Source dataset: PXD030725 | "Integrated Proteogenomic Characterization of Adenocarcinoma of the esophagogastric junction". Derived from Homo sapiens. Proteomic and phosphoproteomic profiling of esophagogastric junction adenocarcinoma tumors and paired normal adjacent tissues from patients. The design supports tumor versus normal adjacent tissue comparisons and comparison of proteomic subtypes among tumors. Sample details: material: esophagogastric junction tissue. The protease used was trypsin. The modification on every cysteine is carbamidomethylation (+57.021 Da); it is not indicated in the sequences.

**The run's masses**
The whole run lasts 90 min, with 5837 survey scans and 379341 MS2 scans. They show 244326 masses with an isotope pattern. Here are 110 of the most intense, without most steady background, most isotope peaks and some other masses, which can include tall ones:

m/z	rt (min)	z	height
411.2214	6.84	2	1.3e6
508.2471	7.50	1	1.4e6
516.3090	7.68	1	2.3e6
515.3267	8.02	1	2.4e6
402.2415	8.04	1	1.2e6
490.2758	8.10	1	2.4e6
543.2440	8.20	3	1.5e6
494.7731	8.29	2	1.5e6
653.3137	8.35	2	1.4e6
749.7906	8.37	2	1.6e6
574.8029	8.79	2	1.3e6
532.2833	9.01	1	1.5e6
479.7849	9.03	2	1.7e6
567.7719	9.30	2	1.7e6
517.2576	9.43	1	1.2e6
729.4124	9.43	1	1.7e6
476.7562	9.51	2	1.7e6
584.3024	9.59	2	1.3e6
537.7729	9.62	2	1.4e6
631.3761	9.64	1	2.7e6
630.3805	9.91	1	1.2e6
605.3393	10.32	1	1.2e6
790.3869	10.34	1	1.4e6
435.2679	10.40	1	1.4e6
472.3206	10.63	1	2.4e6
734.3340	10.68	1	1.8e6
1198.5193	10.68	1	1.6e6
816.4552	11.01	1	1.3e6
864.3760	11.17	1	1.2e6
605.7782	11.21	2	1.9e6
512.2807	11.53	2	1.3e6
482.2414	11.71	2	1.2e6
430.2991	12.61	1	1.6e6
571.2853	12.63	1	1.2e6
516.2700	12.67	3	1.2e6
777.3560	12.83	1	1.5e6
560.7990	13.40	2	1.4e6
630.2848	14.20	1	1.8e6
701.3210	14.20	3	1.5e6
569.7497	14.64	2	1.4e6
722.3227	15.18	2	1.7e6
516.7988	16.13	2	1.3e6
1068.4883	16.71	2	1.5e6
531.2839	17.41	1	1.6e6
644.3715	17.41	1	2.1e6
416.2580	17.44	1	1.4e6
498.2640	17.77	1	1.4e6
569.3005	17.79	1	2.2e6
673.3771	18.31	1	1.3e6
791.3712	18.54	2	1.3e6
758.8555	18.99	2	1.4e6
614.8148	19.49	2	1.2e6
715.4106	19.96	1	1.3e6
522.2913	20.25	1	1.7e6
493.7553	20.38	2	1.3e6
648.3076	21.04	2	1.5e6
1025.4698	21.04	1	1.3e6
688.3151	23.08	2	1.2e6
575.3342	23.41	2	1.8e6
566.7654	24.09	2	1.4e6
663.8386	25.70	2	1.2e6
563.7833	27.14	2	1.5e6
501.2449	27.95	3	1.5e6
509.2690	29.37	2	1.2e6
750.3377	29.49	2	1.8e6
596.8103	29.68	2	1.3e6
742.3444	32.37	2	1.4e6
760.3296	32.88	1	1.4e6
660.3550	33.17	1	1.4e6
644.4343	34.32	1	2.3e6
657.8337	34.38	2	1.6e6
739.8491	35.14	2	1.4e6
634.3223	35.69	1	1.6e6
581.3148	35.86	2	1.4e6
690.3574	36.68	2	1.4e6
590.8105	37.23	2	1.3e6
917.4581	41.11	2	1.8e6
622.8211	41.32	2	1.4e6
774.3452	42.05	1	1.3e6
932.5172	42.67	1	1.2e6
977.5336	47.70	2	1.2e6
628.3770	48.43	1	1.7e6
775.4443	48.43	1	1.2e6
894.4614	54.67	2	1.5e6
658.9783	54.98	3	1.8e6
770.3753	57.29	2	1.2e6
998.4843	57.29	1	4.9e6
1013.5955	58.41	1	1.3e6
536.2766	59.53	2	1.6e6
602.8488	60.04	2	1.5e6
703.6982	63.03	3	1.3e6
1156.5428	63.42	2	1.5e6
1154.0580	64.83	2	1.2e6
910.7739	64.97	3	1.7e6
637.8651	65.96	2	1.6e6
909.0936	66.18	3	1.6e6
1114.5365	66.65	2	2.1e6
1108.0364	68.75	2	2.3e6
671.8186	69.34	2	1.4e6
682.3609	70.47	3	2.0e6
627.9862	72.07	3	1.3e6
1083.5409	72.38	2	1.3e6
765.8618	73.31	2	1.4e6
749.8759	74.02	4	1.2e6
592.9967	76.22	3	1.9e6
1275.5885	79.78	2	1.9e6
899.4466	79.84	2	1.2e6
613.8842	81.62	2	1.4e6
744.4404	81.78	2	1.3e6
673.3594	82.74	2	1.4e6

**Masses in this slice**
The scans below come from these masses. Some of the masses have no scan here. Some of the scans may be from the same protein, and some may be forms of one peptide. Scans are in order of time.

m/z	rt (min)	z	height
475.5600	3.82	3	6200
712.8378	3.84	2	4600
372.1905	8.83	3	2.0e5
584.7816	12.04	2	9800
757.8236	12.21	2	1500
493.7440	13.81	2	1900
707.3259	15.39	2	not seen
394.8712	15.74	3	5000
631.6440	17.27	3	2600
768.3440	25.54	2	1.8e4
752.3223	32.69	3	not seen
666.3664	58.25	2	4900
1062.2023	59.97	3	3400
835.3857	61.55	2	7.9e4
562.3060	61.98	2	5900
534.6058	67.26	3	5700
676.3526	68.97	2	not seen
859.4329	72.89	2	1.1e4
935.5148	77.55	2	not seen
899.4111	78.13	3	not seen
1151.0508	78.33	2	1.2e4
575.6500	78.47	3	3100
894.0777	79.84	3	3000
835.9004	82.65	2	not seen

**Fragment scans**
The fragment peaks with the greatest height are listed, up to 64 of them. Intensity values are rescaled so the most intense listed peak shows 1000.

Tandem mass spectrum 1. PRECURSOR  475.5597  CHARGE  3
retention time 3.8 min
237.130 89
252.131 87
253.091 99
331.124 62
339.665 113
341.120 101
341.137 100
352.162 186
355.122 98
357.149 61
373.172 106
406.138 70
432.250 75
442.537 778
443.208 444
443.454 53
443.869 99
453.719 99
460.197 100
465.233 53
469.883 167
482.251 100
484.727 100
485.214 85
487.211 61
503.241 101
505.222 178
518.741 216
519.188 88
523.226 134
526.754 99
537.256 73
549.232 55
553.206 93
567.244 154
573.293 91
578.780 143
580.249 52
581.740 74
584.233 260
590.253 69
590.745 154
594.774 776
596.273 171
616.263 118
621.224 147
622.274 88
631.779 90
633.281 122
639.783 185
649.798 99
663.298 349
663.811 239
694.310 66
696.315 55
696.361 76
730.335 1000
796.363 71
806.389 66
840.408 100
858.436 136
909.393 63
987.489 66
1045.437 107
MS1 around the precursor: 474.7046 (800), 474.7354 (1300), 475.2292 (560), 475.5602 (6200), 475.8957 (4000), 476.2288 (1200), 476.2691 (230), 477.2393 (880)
Ranked matches:
- VHDSQKPQDQDK [high]
Fragment annotation: 730.335 (y_6+) | 442.537 (y_11+++) | 594.774 (y_10++) | 663.298 (y_11++) | 352.162 (b_3+) | 639.783 (b_11++) | 505.222 (y_4+) | 469.883 (precursor-NH3+++) | 567.244 (b_5+) | 858.436 (y_7+) | 633.281 (y_5+) | 616.263 (y_5-NH3+) | 339.665 (b_6-NH3++) | 373.172 (y_3-NH3+) | 840.408 (y_7-H2O+) | 253.091 (internal HD) | 237.130 (b_2+) | 537.256 (y_9++) | 331.124 (internal DSQ) | 357.149 (y_6-NH3++) | 487.211 (y_4-H2O+) | 549.232 (b_5-H2O+)

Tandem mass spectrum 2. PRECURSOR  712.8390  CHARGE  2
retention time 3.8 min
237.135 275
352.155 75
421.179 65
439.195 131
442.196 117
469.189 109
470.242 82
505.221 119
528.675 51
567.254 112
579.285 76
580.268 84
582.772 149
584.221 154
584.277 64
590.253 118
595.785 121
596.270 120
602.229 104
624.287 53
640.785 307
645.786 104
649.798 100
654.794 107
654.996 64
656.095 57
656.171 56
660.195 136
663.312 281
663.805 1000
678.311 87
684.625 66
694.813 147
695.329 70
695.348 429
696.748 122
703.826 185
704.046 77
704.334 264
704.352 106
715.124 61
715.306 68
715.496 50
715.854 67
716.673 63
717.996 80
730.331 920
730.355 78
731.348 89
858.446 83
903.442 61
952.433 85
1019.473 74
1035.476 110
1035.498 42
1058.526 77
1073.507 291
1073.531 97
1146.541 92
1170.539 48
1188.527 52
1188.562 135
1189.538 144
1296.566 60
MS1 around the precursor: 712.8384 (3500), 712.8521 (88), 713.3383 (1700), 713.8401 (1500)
Same neutral mass as scan 1, in a different charge state and at about the same time. Shared peaks include that scan's b_2+, b_3+, b_5+, y_4+, y_6+, y_7+ and y_11++.
Ranked matches:
- VHDSQKPQDQDK [high]
Fragment annotation: 730.331 (y_6+) | 695.348 (b_6+) | 663.312 (y_11++) | 237.135 (b_2+) | 704.334 (precursor-NH3++) | 703.826 (precursor-H2O++) | 1188.562 (y_10+) | 439.195 (b_4+) | 505.221 (y_4+) | 567.254 (b_5+) | 1035.476 (b_9+) | 654.794 (y_11-NH3++) | 1073.531 (y_9+) | 678.311 (b_6-NH3+) | 858.446 (y_7+) | 352.155 (b_3+) | 421.179 (b_4-H2O+) | 903.442 (b_8-NH3+) | 1170.539 (y_10-H2O+)

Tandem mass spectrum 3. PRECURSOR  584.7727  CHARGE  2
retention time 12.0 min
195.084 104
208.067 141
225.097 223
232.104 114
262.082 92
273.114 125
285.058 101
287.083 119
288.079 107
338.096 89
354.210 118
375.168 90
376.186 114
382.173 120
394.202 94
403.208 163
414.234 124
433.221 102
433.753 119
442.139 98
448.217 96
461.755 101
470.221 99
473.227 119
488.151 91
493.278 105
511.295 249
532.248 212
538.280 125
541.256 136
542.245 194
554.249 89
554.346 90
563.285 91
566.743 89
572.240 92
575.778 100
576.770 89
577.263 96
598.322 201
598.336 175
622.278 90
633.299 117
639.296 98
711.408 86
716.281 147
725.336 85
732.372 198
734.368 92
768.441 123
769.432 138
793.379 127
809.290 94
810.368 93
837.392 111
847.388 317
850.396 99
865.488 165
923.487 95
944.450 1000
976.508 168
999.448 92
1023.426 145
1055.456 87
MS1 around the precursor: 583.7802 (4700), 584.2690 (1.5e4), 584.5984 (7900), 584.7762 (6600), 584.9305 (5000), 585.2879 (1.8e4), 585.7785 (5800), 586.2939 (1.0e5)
Ranked matches:
- SHPDVTEPMR [high]
Fragment annotation: 944.450 (y_8+) | 847.388 (y_7+) | 225.097 (b_2+) | 532.248 (y_4+) | 732.372 (y_6+) | 542.245 (internal PDVTE) | 403.208 (y_3+) | 541.256 (y_9++) | 633.299 (y_5+) | 575.778 (precursor-H2O++) | 639.296 (internal PDVTEP)

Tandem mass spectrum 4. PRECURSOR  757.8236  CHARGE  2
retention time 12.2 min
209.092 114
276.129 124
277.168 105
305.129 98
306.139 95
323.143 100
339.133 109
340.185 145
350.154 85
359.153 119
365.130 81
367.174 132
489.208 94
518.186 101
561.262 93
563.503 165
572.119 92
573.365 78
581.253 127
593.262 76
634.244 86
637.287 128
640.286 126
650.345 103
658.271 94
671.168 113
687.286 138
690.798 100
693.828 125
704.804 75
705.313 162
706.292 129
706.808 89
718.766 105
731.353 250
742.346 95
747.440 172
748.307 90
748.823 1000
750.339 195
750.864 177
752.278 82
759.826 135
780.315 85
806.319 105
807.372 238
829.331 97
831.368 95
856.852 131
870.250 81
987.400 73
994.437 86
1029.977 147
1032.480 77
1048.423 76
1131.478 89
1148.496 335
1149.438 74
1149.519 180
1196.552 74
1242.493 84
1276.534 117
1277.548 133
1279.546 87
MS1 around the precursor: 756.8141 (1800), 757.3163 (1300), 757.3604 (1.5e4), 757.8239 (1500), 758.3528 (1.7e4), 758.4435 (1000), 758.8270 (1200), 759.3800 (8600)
Ranked matches:
- HTQPEDGVEMDTR [fairly high]
Fragment annotation: 748.823 (precursor-H2O++) | 1148.496 (y_10+) | 807.372 (y_7+) | 750.339 (y_6+) | 1277.548 (y_11+ isotope) | 367.174 (b_3+) | 1276.534 (y_11+) | 1131.478 (y_10-NH3+) | 634.244 (y_5-NH3+) | 593.262 (b_5+)

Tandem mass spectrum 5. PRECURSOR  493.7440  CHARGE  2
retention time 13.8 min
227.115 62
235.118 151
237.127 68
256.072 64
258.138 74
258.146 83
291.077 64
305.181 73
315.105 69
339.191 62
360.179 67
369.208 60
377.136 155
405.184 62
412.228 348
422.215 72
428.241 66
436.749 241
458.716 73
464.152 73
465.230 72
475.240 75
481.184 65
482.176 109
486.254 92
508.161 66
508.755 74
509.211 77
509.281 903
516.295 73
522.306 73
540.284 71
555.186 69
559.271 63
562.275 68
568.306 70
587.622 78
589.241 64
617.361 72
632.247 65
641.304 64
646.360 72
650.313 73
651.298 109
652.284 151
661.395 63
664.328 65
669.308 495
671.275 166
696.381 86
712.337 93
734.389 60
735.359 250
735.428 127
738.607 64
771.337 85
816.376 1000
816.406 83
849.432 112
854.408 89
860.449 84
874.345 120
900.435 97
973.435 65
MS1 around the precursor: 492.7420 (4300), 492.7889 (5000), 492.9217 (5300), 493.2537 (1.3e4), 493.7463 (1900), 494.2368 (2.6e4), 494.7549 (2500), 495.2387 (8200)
Ranked matches:
- GLFCPHQK [high]
Fragment annotation: 816.376 (y_6+) | 509.281 (y_4+) | 669.308 (y_5+) | 412.228 (y_3+) | 652.284 (y_5-NH3+) | 258.146 (y_2-NH3+) | 465.230 (y_7++)

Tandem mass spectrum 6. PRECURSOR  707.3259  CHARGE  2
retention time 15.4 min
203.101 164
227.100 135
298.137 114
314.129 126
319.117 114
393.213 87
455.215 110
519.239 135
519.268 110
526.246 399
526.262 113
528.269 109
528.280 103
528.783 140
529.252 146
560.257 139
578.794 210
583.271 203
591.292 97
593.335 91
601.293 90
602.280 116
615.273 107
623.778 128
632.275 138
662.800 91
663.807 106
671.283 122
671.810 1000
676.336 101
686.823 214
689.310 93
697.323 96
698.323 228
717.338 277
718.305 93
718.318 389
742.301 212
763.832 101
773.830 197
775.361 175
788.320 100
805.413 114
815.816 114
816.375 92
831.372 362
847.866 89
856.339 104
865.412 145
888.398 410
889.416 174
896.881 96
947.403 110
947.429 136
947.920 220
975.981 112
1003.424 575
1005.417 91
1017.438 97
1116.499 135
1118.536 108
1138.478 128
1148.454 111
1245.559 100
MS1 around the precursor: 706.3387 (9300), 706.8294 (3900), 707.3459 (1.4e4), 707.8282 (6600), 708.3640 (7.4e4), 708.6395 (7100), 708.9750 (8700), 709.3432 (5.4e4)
Ranked matches:
- APELDGGGPTEQDK [high]
Fragment annotation: 671.810 (y_13++) | 1003.424 (y_10+) | 888.398 (y_9+) | 526.246 (b_5+) | 831.372 (y_8+) | 717.338 (y_6+) | 698.323 (precursor-H2O++) | 583.271 (b_6+) | 227.100 (internal PE) | 519.239 (y_4+) | 1116.499 (y_11+) | 602.280 (y_5-H2O+) | 298.137 (b_3+) | 1245.559 (y_12+) | 697.323 (b_8+) | 662.800 (y_13-H2O++) | 393.213 (b_4-H2O+)

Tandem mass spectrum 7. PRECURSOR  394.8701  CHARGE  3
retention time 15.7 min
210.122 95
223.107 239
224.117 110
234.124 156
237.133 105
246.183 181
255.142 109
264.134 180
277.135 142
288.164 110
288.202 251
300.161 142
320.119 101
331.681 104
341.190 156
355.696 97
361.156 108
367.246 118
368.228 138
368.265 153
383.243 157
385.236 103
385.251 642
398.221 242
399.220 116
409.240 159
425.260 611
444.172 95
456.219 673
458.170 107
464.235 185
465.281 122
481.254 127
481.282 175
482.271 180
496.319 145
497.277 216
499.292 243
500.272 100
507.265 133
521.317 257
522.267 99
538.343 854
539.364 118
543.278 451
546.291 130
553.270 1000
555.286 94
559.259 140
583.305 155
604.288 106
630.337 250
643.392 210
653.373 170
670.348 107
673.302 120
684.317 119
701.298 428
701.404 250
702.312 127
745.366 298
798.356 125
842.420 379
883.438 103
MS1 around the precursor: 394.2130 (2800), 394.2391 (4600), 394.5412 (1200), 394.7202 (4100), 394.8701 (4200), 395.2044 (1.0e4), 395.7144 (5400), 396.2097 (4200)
Ranked matches:
- PSRPDMNPIR [high]
Fragment annotation: 553.270 (b_5+) | 456.219 (internal SRPD) | 385.251 (y_3+) | 543.278 (y_9++) | 842.420 (y_7+) | 745.366 (y_6+) | 288.202 (y_2+) | 630.337 (y_5+) | 499.292 (y_4+) | 482.271 (y_4-NH3+) | 341.190 (b_3+) | 277.135 (b_5++) | 368.228 (y_3-NH3+) | 798.356 (b_7+) | 684.317 (b_6+) | 367.246 (y_3-H2O+) | 458.170 (internal PDMN)

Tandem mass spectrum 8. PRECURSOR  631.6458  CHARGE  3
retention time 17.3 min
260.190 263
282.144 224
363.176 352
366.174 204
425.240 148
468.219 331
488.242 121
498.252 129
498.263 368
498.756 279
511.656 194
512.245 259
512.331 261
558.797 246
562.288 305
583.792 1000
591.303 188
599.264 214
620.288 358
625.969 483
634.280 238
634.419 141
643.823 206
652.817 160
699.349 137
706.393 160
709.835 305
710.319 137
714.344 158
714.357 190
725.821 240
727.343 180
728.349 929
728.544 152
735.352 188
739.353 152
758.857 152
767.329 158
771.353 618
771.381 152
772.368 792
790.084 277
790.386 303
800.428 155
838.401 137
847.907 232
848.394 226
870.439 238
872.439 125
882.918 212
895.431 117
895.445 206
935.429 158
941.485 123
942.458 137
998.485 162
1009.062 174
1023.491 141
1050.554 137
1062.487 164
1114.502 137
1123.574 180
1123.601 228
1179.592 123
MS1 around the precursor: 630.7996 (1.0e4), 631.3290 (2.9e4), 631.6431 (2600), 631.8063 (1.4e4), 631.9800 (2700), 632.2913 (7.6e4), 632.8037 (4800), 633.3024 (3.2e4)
Ranked matches:
- KADFQHPAGAVGPEPTDR [fairly high]
Fragment annotation: 583.792 (y_12++) | 771.353 (y_7+) | 625.969 (precursor-NH3+++) | 363.176 (internal QHP) | 468.219 (b_9-NH3++) | 512.245 (b_10++) | 870.439 (y_8+) | 882.918 (y_17++) | 895.445 (b_8+) | 727.343 (b_6+) | 998.485 (y_10+) | 714.344 (y_6+) | 935.429 (b_9-NH3+) | 1023.491 (b_10+) | 710.319 (b_6-NH3+) | 838.401 (y_16-H2O++) | 941.485 (y_9+) | 1179.592 (b_12+) | 488.242 (y_4+)

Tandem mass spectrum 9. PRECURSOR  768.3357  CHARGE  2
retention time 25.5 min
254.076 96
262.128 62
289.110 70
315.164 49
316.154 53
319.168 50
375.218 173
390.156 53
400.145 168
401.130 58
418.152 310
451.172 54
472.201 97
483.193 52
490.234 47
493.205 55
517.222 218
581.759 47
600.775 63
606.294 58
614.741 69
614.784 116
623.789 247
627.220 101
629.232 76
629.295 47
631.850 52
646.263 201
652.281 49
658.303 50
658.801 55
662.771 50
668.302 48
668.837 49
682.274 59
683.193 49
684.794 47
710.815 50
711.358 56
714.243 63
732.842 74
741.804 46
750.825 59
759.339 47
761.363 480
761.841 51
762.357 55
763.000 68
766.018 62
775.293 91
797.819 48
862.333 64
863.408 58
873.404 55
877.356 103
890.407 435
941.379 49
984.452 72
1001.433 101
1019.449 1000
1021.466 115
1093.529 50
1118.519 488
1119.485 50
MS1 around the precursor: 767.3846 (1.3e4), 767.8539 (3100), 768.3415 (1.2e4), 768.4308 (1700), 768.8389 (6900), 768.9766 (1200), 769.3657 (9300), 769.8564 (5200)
Ranked matches:
- DSSQVEEGDDVLDK [high]
Fragment annotation: 1019.449 (y_9+) | 1118.519 (y_10+) | 761.363 (y_7+) | 890.407 (y_8+) | 418.152 (b_4+) | 623.789 (y_11++) | 517.222 (b_5+) | 646.263 (b_6+) | 375.218 (y_3+) | 400.145 (b_4-H2O+) | 614.784 (y_11-H2O++) | 1001.433 (y_9-H2O+) | 775.293 (b_7+) | 629.232 (b_6-NH3+) | 401.130 (b_4-NH3+) | 658.801 (y_12-NH3++) | 390.156 (a_4+) | 658.303 (y_12-H2O++) | 710.815 (y_13++) | 315.164 (internal SQV) | 759.339 (precursor-H2O++)

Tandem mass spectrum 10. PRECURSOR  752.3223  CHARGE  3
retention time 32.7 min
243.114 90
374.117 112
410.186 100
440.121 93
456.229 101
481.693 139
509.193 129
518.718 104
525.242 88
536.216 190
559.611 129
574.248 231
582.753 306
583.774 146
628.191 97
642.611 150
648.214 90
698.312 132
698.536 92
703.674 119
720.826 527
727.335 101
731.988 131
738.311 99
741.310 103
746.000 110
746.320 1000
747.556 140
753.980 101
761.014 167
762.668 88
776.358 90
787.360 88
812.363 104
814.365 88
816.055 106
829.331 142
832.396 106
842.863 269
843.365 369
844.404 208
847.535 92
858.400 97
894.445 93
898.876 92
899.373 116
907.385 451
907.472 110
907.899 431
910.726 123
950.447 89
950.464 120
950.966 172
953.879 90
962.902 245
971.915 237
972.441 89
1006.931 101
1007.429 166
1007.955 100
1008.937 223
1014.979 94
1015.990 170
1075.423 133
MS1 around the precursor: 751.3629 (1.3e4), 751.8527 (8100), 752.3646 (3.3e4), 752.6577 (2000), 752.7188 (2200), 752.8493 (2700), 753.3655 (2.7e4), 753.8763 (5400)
Ranked matches:
- QNAQEDEYIQSHNFDSAMK [fairly high]
Fragment annotation: 746.320 (precursor-H2O+++) | 720.826 (y_12++) | 907.385 (y_15++) | 843.365 (y_14++ isotope) | 582.753 (y_10++) | 842.863 (y_14++) | 962.902 (y_16-NH3++) | 574.248 (y_10-NH3++) | 1007.429 (y_17++ isotope) | 698.312 (y_6+) | 899.373 (y_15-NH3++ isotope) | 374.117 (internal EDE) | 518.718 (y_9++) | 812.363 (y_7+) | 1006.931 (y_17++) | 898.876 (y_15-NH3++) | 776.358 (y_13-H2O++) | 953.879 (b_16++)

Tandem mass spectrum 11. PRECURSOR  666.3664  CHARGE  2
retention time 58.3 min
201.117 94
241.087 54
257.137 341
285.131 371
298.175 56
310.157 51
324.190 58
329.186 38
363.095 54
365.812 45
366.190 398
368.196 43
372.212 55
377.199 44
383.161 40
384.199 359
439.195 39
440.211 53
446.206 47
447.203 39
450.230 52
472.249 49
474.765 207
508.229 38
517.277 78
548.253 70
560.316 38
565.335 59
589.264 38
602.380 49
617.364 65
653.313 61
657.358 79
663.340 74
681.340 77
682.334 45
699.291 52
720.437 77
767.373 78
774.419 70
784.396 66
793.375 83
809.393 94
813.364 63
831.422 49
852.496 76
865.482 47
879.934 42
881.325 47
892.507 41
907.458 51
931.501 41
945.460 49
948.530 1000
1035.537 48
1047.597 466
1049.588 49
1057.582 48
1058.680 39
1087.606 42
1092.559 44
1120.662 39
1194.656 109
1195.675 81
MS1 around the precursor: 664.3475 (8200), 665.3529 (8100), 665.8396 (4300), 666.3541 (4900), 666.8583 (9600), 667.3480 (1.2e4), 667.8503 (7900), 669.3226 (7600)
Ranked matches:
- HFVPMGLYIVR [high]
Fragment annotation: 948.530 (y_8+) | 1047.597 (y_9+) | 366.190 (b_3-H2O+) | 285.131 (b_2+) | 384.199 (b_3+) | 257.137 (a_2+) | 474.765 (y_8++) | 1194.656 (y_10+) | 657.358 (precursor-H2O++) | 720.437 (y_6+) | 945.460 (b_8+) | 931.501 (y_8-NH3+)

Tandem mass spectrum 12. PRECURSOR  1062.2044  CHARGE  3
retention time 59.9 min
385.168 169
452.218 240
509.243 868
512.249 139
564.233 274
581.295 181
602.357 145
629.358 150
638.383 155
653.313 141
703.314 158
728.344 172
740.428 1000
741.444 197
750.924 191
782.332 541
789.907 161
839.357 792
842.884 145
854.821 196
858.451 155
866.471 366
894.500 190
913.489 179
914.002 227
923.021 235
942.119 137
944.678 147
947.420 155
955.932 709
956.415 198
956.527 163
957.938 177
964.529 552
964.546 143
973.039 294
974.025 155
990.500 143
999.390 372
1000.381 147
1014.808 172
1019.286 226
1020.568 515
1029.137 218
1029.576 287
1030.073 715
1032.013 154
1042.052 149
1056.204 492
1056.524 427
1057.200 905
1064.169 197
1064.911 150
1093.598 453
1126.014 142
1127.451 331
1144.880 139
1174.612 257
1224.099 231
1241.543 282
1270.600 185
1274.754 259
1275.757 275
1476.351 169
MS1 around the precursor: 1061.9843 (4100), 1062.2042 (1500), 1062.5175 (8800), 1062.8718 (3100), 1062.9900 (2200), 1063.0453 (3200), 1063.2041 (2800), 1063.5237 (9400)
Ranked matches:
- KPSLSVQPGPIVAPEETLTLQCGSDAGYNR [fairly high]
Fragment annotation: 740.428 (b_7+) | 509.243 (y_4+) | 839.357 (y_8+) | 955.932 (y_17++) | 964.529 (b_19-NH3++) | 782.332 (y_7+) | 1020.568 (b_20-H2O++) | 1056.204 (precursor-H2O+++) | 1093.598 (b_21++) | 1056.524 (precursor-NH3+++) | 999.390 (y_9+) | 1127.451 (y_10+) | 973.039 (b_19++) | 1029.576 (b_20++) | 1275.757 (b_13+ isotope) | 564.233 (y_10++) | 1274.754 (b_13+) | 452.218 (y_3+) | 914.002 (b_18-NH3++) | 750.924 (b_15++) | 894.500 (b_9+) | 913.489 (b_18-H2O++) | 947.420 (y_17-NH3++) | 629.358 (b_13-NH3++) | 602.357 (b_12++) | 842.884 (y_15++)

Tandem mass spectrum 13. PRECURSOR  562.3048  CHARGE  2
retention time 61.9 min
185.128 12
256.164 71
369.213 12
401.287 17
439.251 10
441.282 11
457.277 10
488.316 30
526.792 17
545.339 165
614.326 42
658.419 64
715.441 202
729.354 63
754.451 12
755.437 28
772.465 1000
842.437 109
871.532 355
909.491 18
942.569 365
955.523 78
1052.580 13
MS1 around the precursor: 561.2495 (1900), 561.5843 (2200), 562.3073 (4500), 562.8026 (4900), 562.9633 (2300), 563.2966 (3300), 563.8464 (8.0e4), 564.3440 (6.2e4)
Ranked matches:
- APLLDYIYR [fairly high]
Fragment annotation: 842.437 (y_6+) | 955.523 (y_7+) | 729.354 (y_5+) | 614.326 (y_4+) | 526.792 (y_8++) | 1052.580 (y_8+)

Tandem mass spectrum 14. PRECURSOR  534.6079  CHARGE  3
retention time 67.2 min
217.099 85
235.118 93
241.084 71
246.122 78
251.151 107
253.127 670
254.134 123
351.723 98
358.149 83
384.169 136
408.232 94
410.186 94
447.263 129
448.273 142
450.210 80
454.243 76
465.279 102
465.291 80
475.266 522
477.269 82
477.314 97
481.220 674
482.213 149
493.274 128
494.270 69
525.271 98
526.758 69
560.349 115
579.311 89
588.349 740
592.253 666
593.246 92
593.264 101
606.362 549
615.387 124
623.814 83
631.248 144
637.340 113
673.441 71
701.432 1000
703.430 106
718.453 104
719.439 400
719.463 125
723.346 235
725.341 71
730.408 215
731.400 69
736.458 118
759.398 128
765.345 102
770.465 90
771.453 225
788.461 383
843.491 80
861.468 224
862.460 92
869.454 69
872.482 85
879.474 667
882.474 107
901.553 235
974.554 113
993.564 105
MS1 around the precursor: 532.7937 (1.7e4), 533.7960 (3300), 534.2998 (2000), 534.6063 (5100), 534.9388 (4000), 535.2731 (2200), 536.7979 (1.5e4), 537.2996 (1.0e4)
Ranked matches: none found

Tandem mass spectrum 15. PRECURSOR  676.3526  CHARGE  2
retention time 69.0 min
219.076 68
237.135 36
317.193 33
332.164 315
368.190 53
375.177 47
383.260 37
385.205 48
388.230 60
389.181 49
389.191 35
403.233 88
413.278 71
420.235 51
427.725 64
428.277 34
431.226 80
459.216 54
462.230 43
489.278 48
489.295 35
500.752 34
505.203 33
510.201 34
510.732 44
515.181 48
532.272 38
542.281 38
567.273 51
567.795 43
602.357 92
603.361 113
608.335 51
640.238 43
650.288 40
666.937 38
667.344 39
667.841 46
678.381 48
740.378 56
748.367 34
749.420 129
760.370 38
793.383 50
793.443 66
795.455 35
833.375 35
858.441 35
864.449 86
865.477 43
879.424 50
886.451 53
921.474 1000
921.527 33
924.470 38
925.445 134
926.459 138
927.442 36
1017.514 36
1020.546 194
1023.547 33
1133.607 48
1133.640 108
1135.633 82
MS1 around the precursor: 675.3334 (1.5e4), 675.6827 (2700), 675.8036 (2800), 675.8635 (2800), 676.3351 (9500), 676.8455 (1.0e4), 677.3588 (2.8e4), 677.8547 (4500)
Ranked matches:
- SMLVGDFITAAAR [high]
Fragment annotation: 921.474 (y_9+) | 332.164 (b_3+) | 1020.546 (y_10+) | 749.420 (y_7+) | 1133.640 (y_11+) | 602.357 (y_6+) | 403.233 (a_4+) | 864.449 (y_8+) | 431.226 (b_4+) | 219.076 (b_2+) | 388.230 (y_4+) | 385.205 (internal LVGD) | 489.278 (y_5+) | 667.841 (precursor-NH3++) | 667.344 (precursor-H2O++) | 1017.514 (b_10-H2O+) | 317.193 (y_3+)

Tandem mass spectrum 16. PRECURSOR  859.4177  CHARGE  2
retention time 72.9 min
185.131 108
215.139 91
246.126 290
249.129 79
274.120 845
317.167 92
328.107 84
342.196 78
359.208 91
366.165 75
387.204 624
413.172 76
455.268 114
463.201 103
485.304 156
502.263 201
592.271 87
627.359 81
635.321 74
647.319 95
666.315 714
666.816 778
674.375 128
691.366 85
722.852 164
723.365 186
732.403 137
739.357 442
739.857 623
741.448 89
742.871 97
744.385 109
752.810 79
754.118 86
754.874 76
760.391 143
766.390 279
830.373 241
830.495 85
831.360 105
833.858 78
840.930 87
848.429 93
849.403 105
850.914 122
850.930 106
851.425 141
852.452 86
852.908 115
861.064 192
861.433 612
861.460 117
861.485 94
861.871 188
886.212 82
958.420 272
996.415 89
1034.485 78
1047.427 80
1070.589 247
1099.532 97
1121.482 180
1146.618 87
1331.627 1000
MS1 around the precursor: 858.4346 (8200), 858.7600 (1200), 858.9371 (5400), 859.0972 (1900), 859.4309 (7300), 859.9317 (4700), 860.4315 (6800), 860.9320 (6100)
Ranked matches:
- CLIPLYQSFYEER [fairly high]
Fragment annotation: 1331.627 (y_10+) | 274.120 (b_2+) | 666.816 (y_10++ isotope) | 666.315 (y_10++) | 387.204 (b_3+) | 246.126 (a_2+) | 958.420 (y_7+) | 830.373 (y_6+) | 502.263 (internal PLYQ) | 1121.482 (y_8+) | 722.852 (y_11++) | 760.391 (b_6+) | 732.403 (a_6+) | 359.208 (a_3+)

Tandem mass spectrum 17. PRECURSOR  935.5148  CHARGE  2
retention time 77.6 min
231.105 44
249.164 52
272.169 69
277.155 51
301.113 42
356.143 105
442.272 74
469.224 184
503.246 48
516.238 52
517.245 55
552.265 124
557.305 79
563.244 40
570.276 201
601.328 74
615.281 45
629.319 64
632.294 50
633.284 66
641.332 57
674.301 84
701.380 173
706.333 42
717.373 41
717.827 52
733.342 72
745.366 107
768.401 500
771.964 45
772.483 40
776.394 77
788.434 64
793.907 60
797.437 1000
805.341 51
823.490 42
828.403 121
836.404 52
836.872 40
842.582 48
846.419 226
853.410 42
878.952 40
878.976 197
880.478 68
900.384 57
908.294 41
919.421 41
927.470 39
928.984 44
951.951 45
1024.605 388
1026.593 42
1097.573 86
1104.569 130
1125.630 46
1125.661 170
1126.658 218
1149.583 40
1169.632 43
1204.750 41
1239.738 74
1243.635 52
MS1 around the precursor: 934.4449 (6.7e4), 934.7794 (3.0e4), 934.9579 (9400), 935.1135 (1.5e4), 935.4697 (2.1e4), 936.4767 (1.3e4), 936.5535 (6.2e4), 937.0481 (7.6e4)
Ranked matches:
- IYPEEITPLLPAISGEK [fairly high]
Fragment annotation: 797.437 (y_15++) | 1024.605 (y_10+) | 846.419 (b_7+) | 1126.658 (y_11+ isotope) | 570.276 (internal PEEIT) | 878.976 (y_16++) | 469.224 (internal PEEI) | 701.380 (y_7+) | 1125.661 (y_11+) | 828.403 (b_7-H2O+) | 745.366 (b_6+) | 356.143 (internal PEE) | 788.434 (y_15-H2O++) | 249.164 (a_2+) | 277.155 (b_2+) | 632.294 (b_5+) | 503.246 (b_4+) | 1169.632 (b_10+)

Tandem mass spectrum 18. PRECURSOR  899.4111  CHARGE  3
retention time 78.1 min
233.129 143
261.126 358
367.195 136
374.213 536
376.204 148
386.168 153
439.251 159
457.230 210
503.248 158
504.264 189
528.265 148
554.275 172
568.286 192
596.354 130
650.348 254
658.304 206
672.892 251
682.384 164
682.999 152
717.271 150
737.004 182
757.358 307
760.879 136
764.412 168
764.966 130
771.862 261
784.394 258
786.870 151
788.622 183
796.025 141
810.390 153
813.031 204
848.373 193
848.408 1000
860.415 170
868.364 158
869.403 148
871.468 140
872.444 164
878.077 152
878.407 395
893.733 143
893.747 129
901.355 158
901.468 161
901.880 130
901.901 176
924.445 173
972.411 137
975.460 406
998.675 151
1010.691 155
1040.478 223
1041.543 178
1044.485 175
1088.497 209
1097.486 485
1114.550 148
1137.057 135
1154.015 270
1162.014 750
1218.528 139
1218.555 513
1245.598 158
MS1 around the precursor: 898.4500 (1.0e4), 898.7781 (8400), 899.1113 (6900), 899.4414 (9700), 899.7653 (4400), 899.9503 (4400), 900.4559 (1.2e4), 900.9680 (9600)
Ranked matches:
- M[+15.9949]IIEDETEFCGEELLHSVLQCK [fairly high]
Fragment annotation: 1162.014 (y_19++) | 374.213 (b_3+) | 1218.555 (y_20++) | 1097.486 (y_18++) | 975.460 (y_16++) | 878.407 (precursor-CH4SO+++ isotope) | 261.126 (b_2+) | 1088.497 (y_18-H2O++) | 848.373 (b_7+) | 860.415 (y_14++) | 439.251 (b_4-CH4SO+) | 503.248 (b_4+) | 878.077 (precursor-CH4SO+++) | 786.870 (y_13++) | 233.129 (a_2+) | 893.733 (precursor-NH3+++)

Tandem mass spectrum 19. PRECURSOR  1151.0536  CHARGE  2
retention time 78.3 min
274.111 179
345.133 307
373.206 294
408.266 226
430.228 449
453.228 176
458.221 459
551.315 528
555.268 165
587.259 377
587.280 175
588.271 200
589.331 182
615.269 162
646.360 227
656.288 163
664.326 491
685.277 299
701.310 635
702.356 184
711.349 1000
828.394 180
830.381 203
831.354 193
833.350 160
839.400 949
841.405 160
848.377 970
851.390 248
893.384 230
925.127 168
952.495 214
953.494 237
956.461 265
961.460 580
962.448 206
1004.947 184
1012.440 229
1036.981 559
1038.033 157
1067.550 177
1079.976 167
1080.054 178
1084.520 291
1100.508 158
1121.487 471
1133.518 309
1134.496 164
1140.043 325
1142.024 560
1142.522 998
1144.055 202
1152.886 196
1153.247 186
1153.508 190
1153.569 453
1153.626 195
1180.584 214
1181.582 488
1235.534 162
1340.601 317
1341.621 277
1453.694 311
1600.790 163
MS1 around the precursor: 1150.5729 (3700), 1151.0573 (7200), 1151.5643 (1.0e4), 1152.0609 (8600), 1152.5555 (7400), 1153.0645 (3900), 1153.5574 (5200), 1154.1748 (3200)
Ranked matches:
- TQDLENFLCNNLQCGSFLK [fairly high]
Fragment annotation: 711.349 (y_6+) | 1142.522 (precursor-NH3++) | 848.377 (b_7+) | 839.400 (y_7+) | 701.310 (b_6+) | 961.460 (b_8+) | 1142.024 (precursor-H2O++) | 551.315 (y_5+) | 1121.487 (b_9+) | 458.221 (b_4+) | 587.259 (b_5+) | 1340.601 (y_11+) | 1453.694 (y_12+) | 953.494 (y_8+ isotope) | 952.495 (y_8+) | 1180.584 (y_10+) | 830.381 (b_7-H2O+) | 831.354 (b_7-NH3+) | 1600.790 (y_13+) | 1235.534 (b_10+) | 1100.508 (y_18++)
Looks chimeric with: LLFSQGCNWIQQYSFGPEK, charge 2, m/z 1151.55; its peaks: 373.206 (y_3+) | 430.228 (y_4+) | 589.331 (b_5+) | 664.326 (y_6+)

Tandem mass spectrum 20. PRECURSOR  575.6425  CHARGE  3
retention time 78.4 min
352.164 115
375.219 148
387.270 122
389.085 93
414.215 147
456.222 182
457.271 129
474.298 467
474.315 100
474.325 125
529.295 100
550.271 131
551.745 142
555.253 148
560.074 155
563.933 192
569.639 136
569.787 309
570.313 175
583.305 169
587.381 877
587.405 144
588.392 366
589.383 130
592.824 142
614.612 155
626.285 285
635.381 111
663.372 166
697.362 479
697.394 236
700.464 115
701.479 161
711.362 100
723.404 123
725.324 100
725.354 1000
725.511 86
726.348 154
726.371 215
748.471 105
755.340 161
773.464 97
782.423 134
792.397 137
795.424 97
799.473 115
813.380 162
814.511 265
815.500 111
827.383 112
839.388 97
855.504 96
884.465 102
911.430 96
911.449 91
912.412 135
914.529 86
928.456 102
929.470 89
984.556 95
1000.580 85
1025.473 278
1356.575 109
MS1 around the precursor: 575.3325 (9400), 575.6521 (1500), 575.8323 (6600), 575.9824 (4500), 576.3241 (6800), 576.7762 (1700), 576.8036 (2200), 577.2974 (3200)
Ranked matches:
- GREPEGVWNLLSIVR [fairly high]
Fragment annotation: 725.354 (b_7+) | 587.381 (y_5+) | 697.362 (a_7+) | 474.298 (y_4+) | 569.787 (b_10++) | 626.285 (b_6+) | 1025.473 (b_9+) | 814.511 (y_7+) | 726.371 (b_13++) | 456.222 (b_8++) | 569.639 (precursor-H2O+++) | 457.271 (y_4-NH3+) | 387.270 (y_3+) | 700.464 (y_6+) | 911.430 (b_8+) | 1000.580 (y_8+)

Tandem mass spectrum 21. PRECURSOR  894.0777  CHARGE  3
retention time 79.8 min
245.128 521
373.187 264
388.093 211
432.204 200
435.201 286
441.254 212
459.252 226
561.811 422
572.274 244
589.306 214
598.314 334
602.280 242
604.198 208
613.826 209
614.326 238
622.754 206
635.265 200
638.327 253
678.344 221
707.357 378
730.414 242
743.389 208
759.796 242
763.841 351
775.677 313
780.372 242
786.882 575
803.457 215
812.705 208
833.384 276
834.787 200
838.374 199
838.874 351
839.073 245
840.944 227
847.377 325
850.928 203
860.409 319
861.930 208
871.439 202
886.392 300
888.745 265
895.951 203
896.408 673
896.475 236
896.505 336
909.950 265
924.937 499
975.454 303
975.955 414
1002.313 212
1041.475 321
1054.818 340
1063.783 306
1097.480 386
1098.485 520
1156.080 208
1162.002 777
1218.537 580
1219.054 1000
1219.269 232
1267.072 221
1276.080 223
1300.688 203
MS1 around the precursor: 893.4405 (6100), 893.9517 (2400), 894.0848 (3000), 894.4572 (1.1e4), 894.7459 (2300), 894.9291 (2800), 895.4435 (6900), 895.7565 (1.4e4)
Relative to scan 18, this peptide measures about 16.00 Da lighter. Recurring here: scan 18's y_13++, y_14++, y_16++, y_18++, y_19++ and y_20++. Moved by the same mass: that scan's b_2+ to 245.128.
Ranked matches:
- MIIEDETEFCGEELLHSVLQCK [high]
Fragment annotation: 1162.002 (y_19++) | 1218.537 (y_20++) | 786.882 (y_13++) | 245.128 (b_2+) | 924.937 (y_15++) | 975.955 (y_16++ isotope) | 1097.480 (y_18++) | 860.409 (y_14++) | 975.454 (y_16++) | 435.201 (y_3+) | 602.280 (b_5+) | 614.326 (y_10++ isotope) | 678.344 (y_11++) | 613.826 (y_10++) | 812.705 (y_20+++) | 871.439 (y_7+)

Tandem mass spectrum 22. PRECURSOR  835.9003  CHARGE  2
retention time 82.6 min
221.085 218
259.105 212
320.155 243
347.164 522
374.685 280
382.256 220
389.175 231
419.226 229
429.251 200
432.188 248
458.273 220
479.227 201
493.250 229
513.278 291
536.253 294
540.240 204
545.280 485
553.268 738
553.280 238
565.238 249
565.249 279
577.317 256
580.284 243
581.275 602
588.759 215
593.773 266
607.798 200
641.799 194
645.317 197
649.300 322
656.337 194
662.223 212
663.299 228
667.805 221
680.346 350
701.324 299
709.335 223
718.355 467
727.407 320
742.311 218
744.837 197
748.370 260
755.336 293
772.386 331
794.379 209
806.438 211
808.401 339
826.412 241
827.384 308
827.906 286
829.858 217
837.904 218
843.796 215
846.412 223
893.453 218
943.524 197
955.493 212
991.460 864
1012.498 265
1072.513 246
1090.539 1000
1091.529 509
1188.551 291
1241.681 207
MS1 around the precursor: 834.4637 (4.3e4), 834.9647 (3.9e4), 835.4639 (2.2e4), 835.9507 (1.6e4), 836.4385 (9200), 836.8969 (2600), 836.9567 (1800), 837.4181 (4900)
Ranked matches:
- GYVNFVNEVFHQAF [low]
Fragment annotation: 1090.539 (y_9+) | 991.460 (y_8+) | 581.275 (b_5+) | 680.346 (b_6+) | 649.300 (y_5+) | 827.384 (precursor-NH3++) | 748.370 (y_6+) | 1072.513 (y_9-H2O+) | 320.155 (b_3+) | 709.335 (b_12-NH3++) | 667.805 (y_11-NH3++) | 794.379 (b_7+) | 744.837 (b_13-NH3++)

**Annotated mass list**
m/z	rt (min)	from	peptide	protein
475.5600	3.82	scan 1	VHDSQKPQDQDK	CMTR1
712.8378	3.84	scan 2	VHDSQKPQDQDK	CMTR1
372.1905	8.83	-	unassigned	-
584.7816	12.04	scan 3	SHPDVTEPMR	RALGAPA2
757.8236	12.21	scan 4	HTQPEDGVEMDTR	LILRB1
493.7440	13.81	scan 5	GLFCPHQK	CD5
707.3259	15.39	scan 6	APELDGGGPTEQDK	RALGAPA2
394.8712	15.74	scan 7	PSRPDMNPIR	CMTR1
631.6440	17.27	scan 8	KADFQHPAGAVGPEPTDR	LILRB1 (or a close relative)
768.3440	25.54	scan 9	DSSQVEEGDDVLDK	RALGAPA2
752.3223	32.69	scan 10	QNAQEDEYIQSHNFDSAMK	RALGAPA2
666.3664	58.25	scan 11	HFVPMGLYIVR	CMTR1
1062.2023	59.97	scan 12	KPSLSVQPGPIVAPEETLTLQCGSDAGYNR	LILRB1
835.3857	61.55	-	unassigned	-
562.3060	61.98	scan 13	APLLDYIYR	RALGAPA2
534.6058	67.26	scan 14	unassigned	-
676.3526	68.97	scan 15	SMLVGDFITAAAR	RALGAPA2
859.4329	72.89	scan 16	CLIPLYQSFYEER	RALGAPA2
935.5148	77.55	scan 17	IYPEEITPLLPAISGEK	RALGAPA2
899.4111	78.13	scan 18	M[+15.9949]IIEDETEFCGEELLHSVLQCK	CMTR1
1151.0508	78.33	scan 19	TQDLENFLCNNLQCGSFLK	CD5
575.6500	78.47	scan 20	GREPEGVWNLLSIVR	ZSWIM8
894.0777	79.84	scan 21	MIIEDETEFCGEELLHSVLQCK	CMTR1
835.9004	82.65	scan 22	GYVNFVNEVFHQAF (only a guess)	RALGAPA2, if the peptide is right

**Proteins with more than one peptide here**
- Scans 1, 2, 7, 11, 18 and 21: 4 peptides of Cap-specific mRNA (nucleoside-2'-O-)-methyltransferase 1 (CMTR1, Q8N1G2). These scans cover residues 182-203, 693-702, 742-752 and 809-820 of its 835 residues.
- Scans 3, 6, 9, 10, 13, 15, 16 and 17: 8 peptides of Ral GTPase-activating protein subunit alpha-2 (RALGAPA2, Q2PPJ7). These scans cover residues 186-202, 346-359, 701-710, 1075-1087, 1292-1300, 1509-1522, 1567-1585 and 1824-1836 of its 1873 residues. Scan 22 may belong here too.
- Scans 4, 8 and 12: 3 peptides of Leukocyte immunoglobulin-like receptor subfamily B member 1 (LILRB1, Q8NHL6). These scans cover residues 225-254, 498-515 and 538-550 of its 650 residues. 1 of the peptides could also come from a close relative.
- Scans 5 and 19: 2 peptides of T-cell surface glycoprotein CD5 (CD5, P06127). These scans cover residues 193-211 and 339-346 of its 495 residues.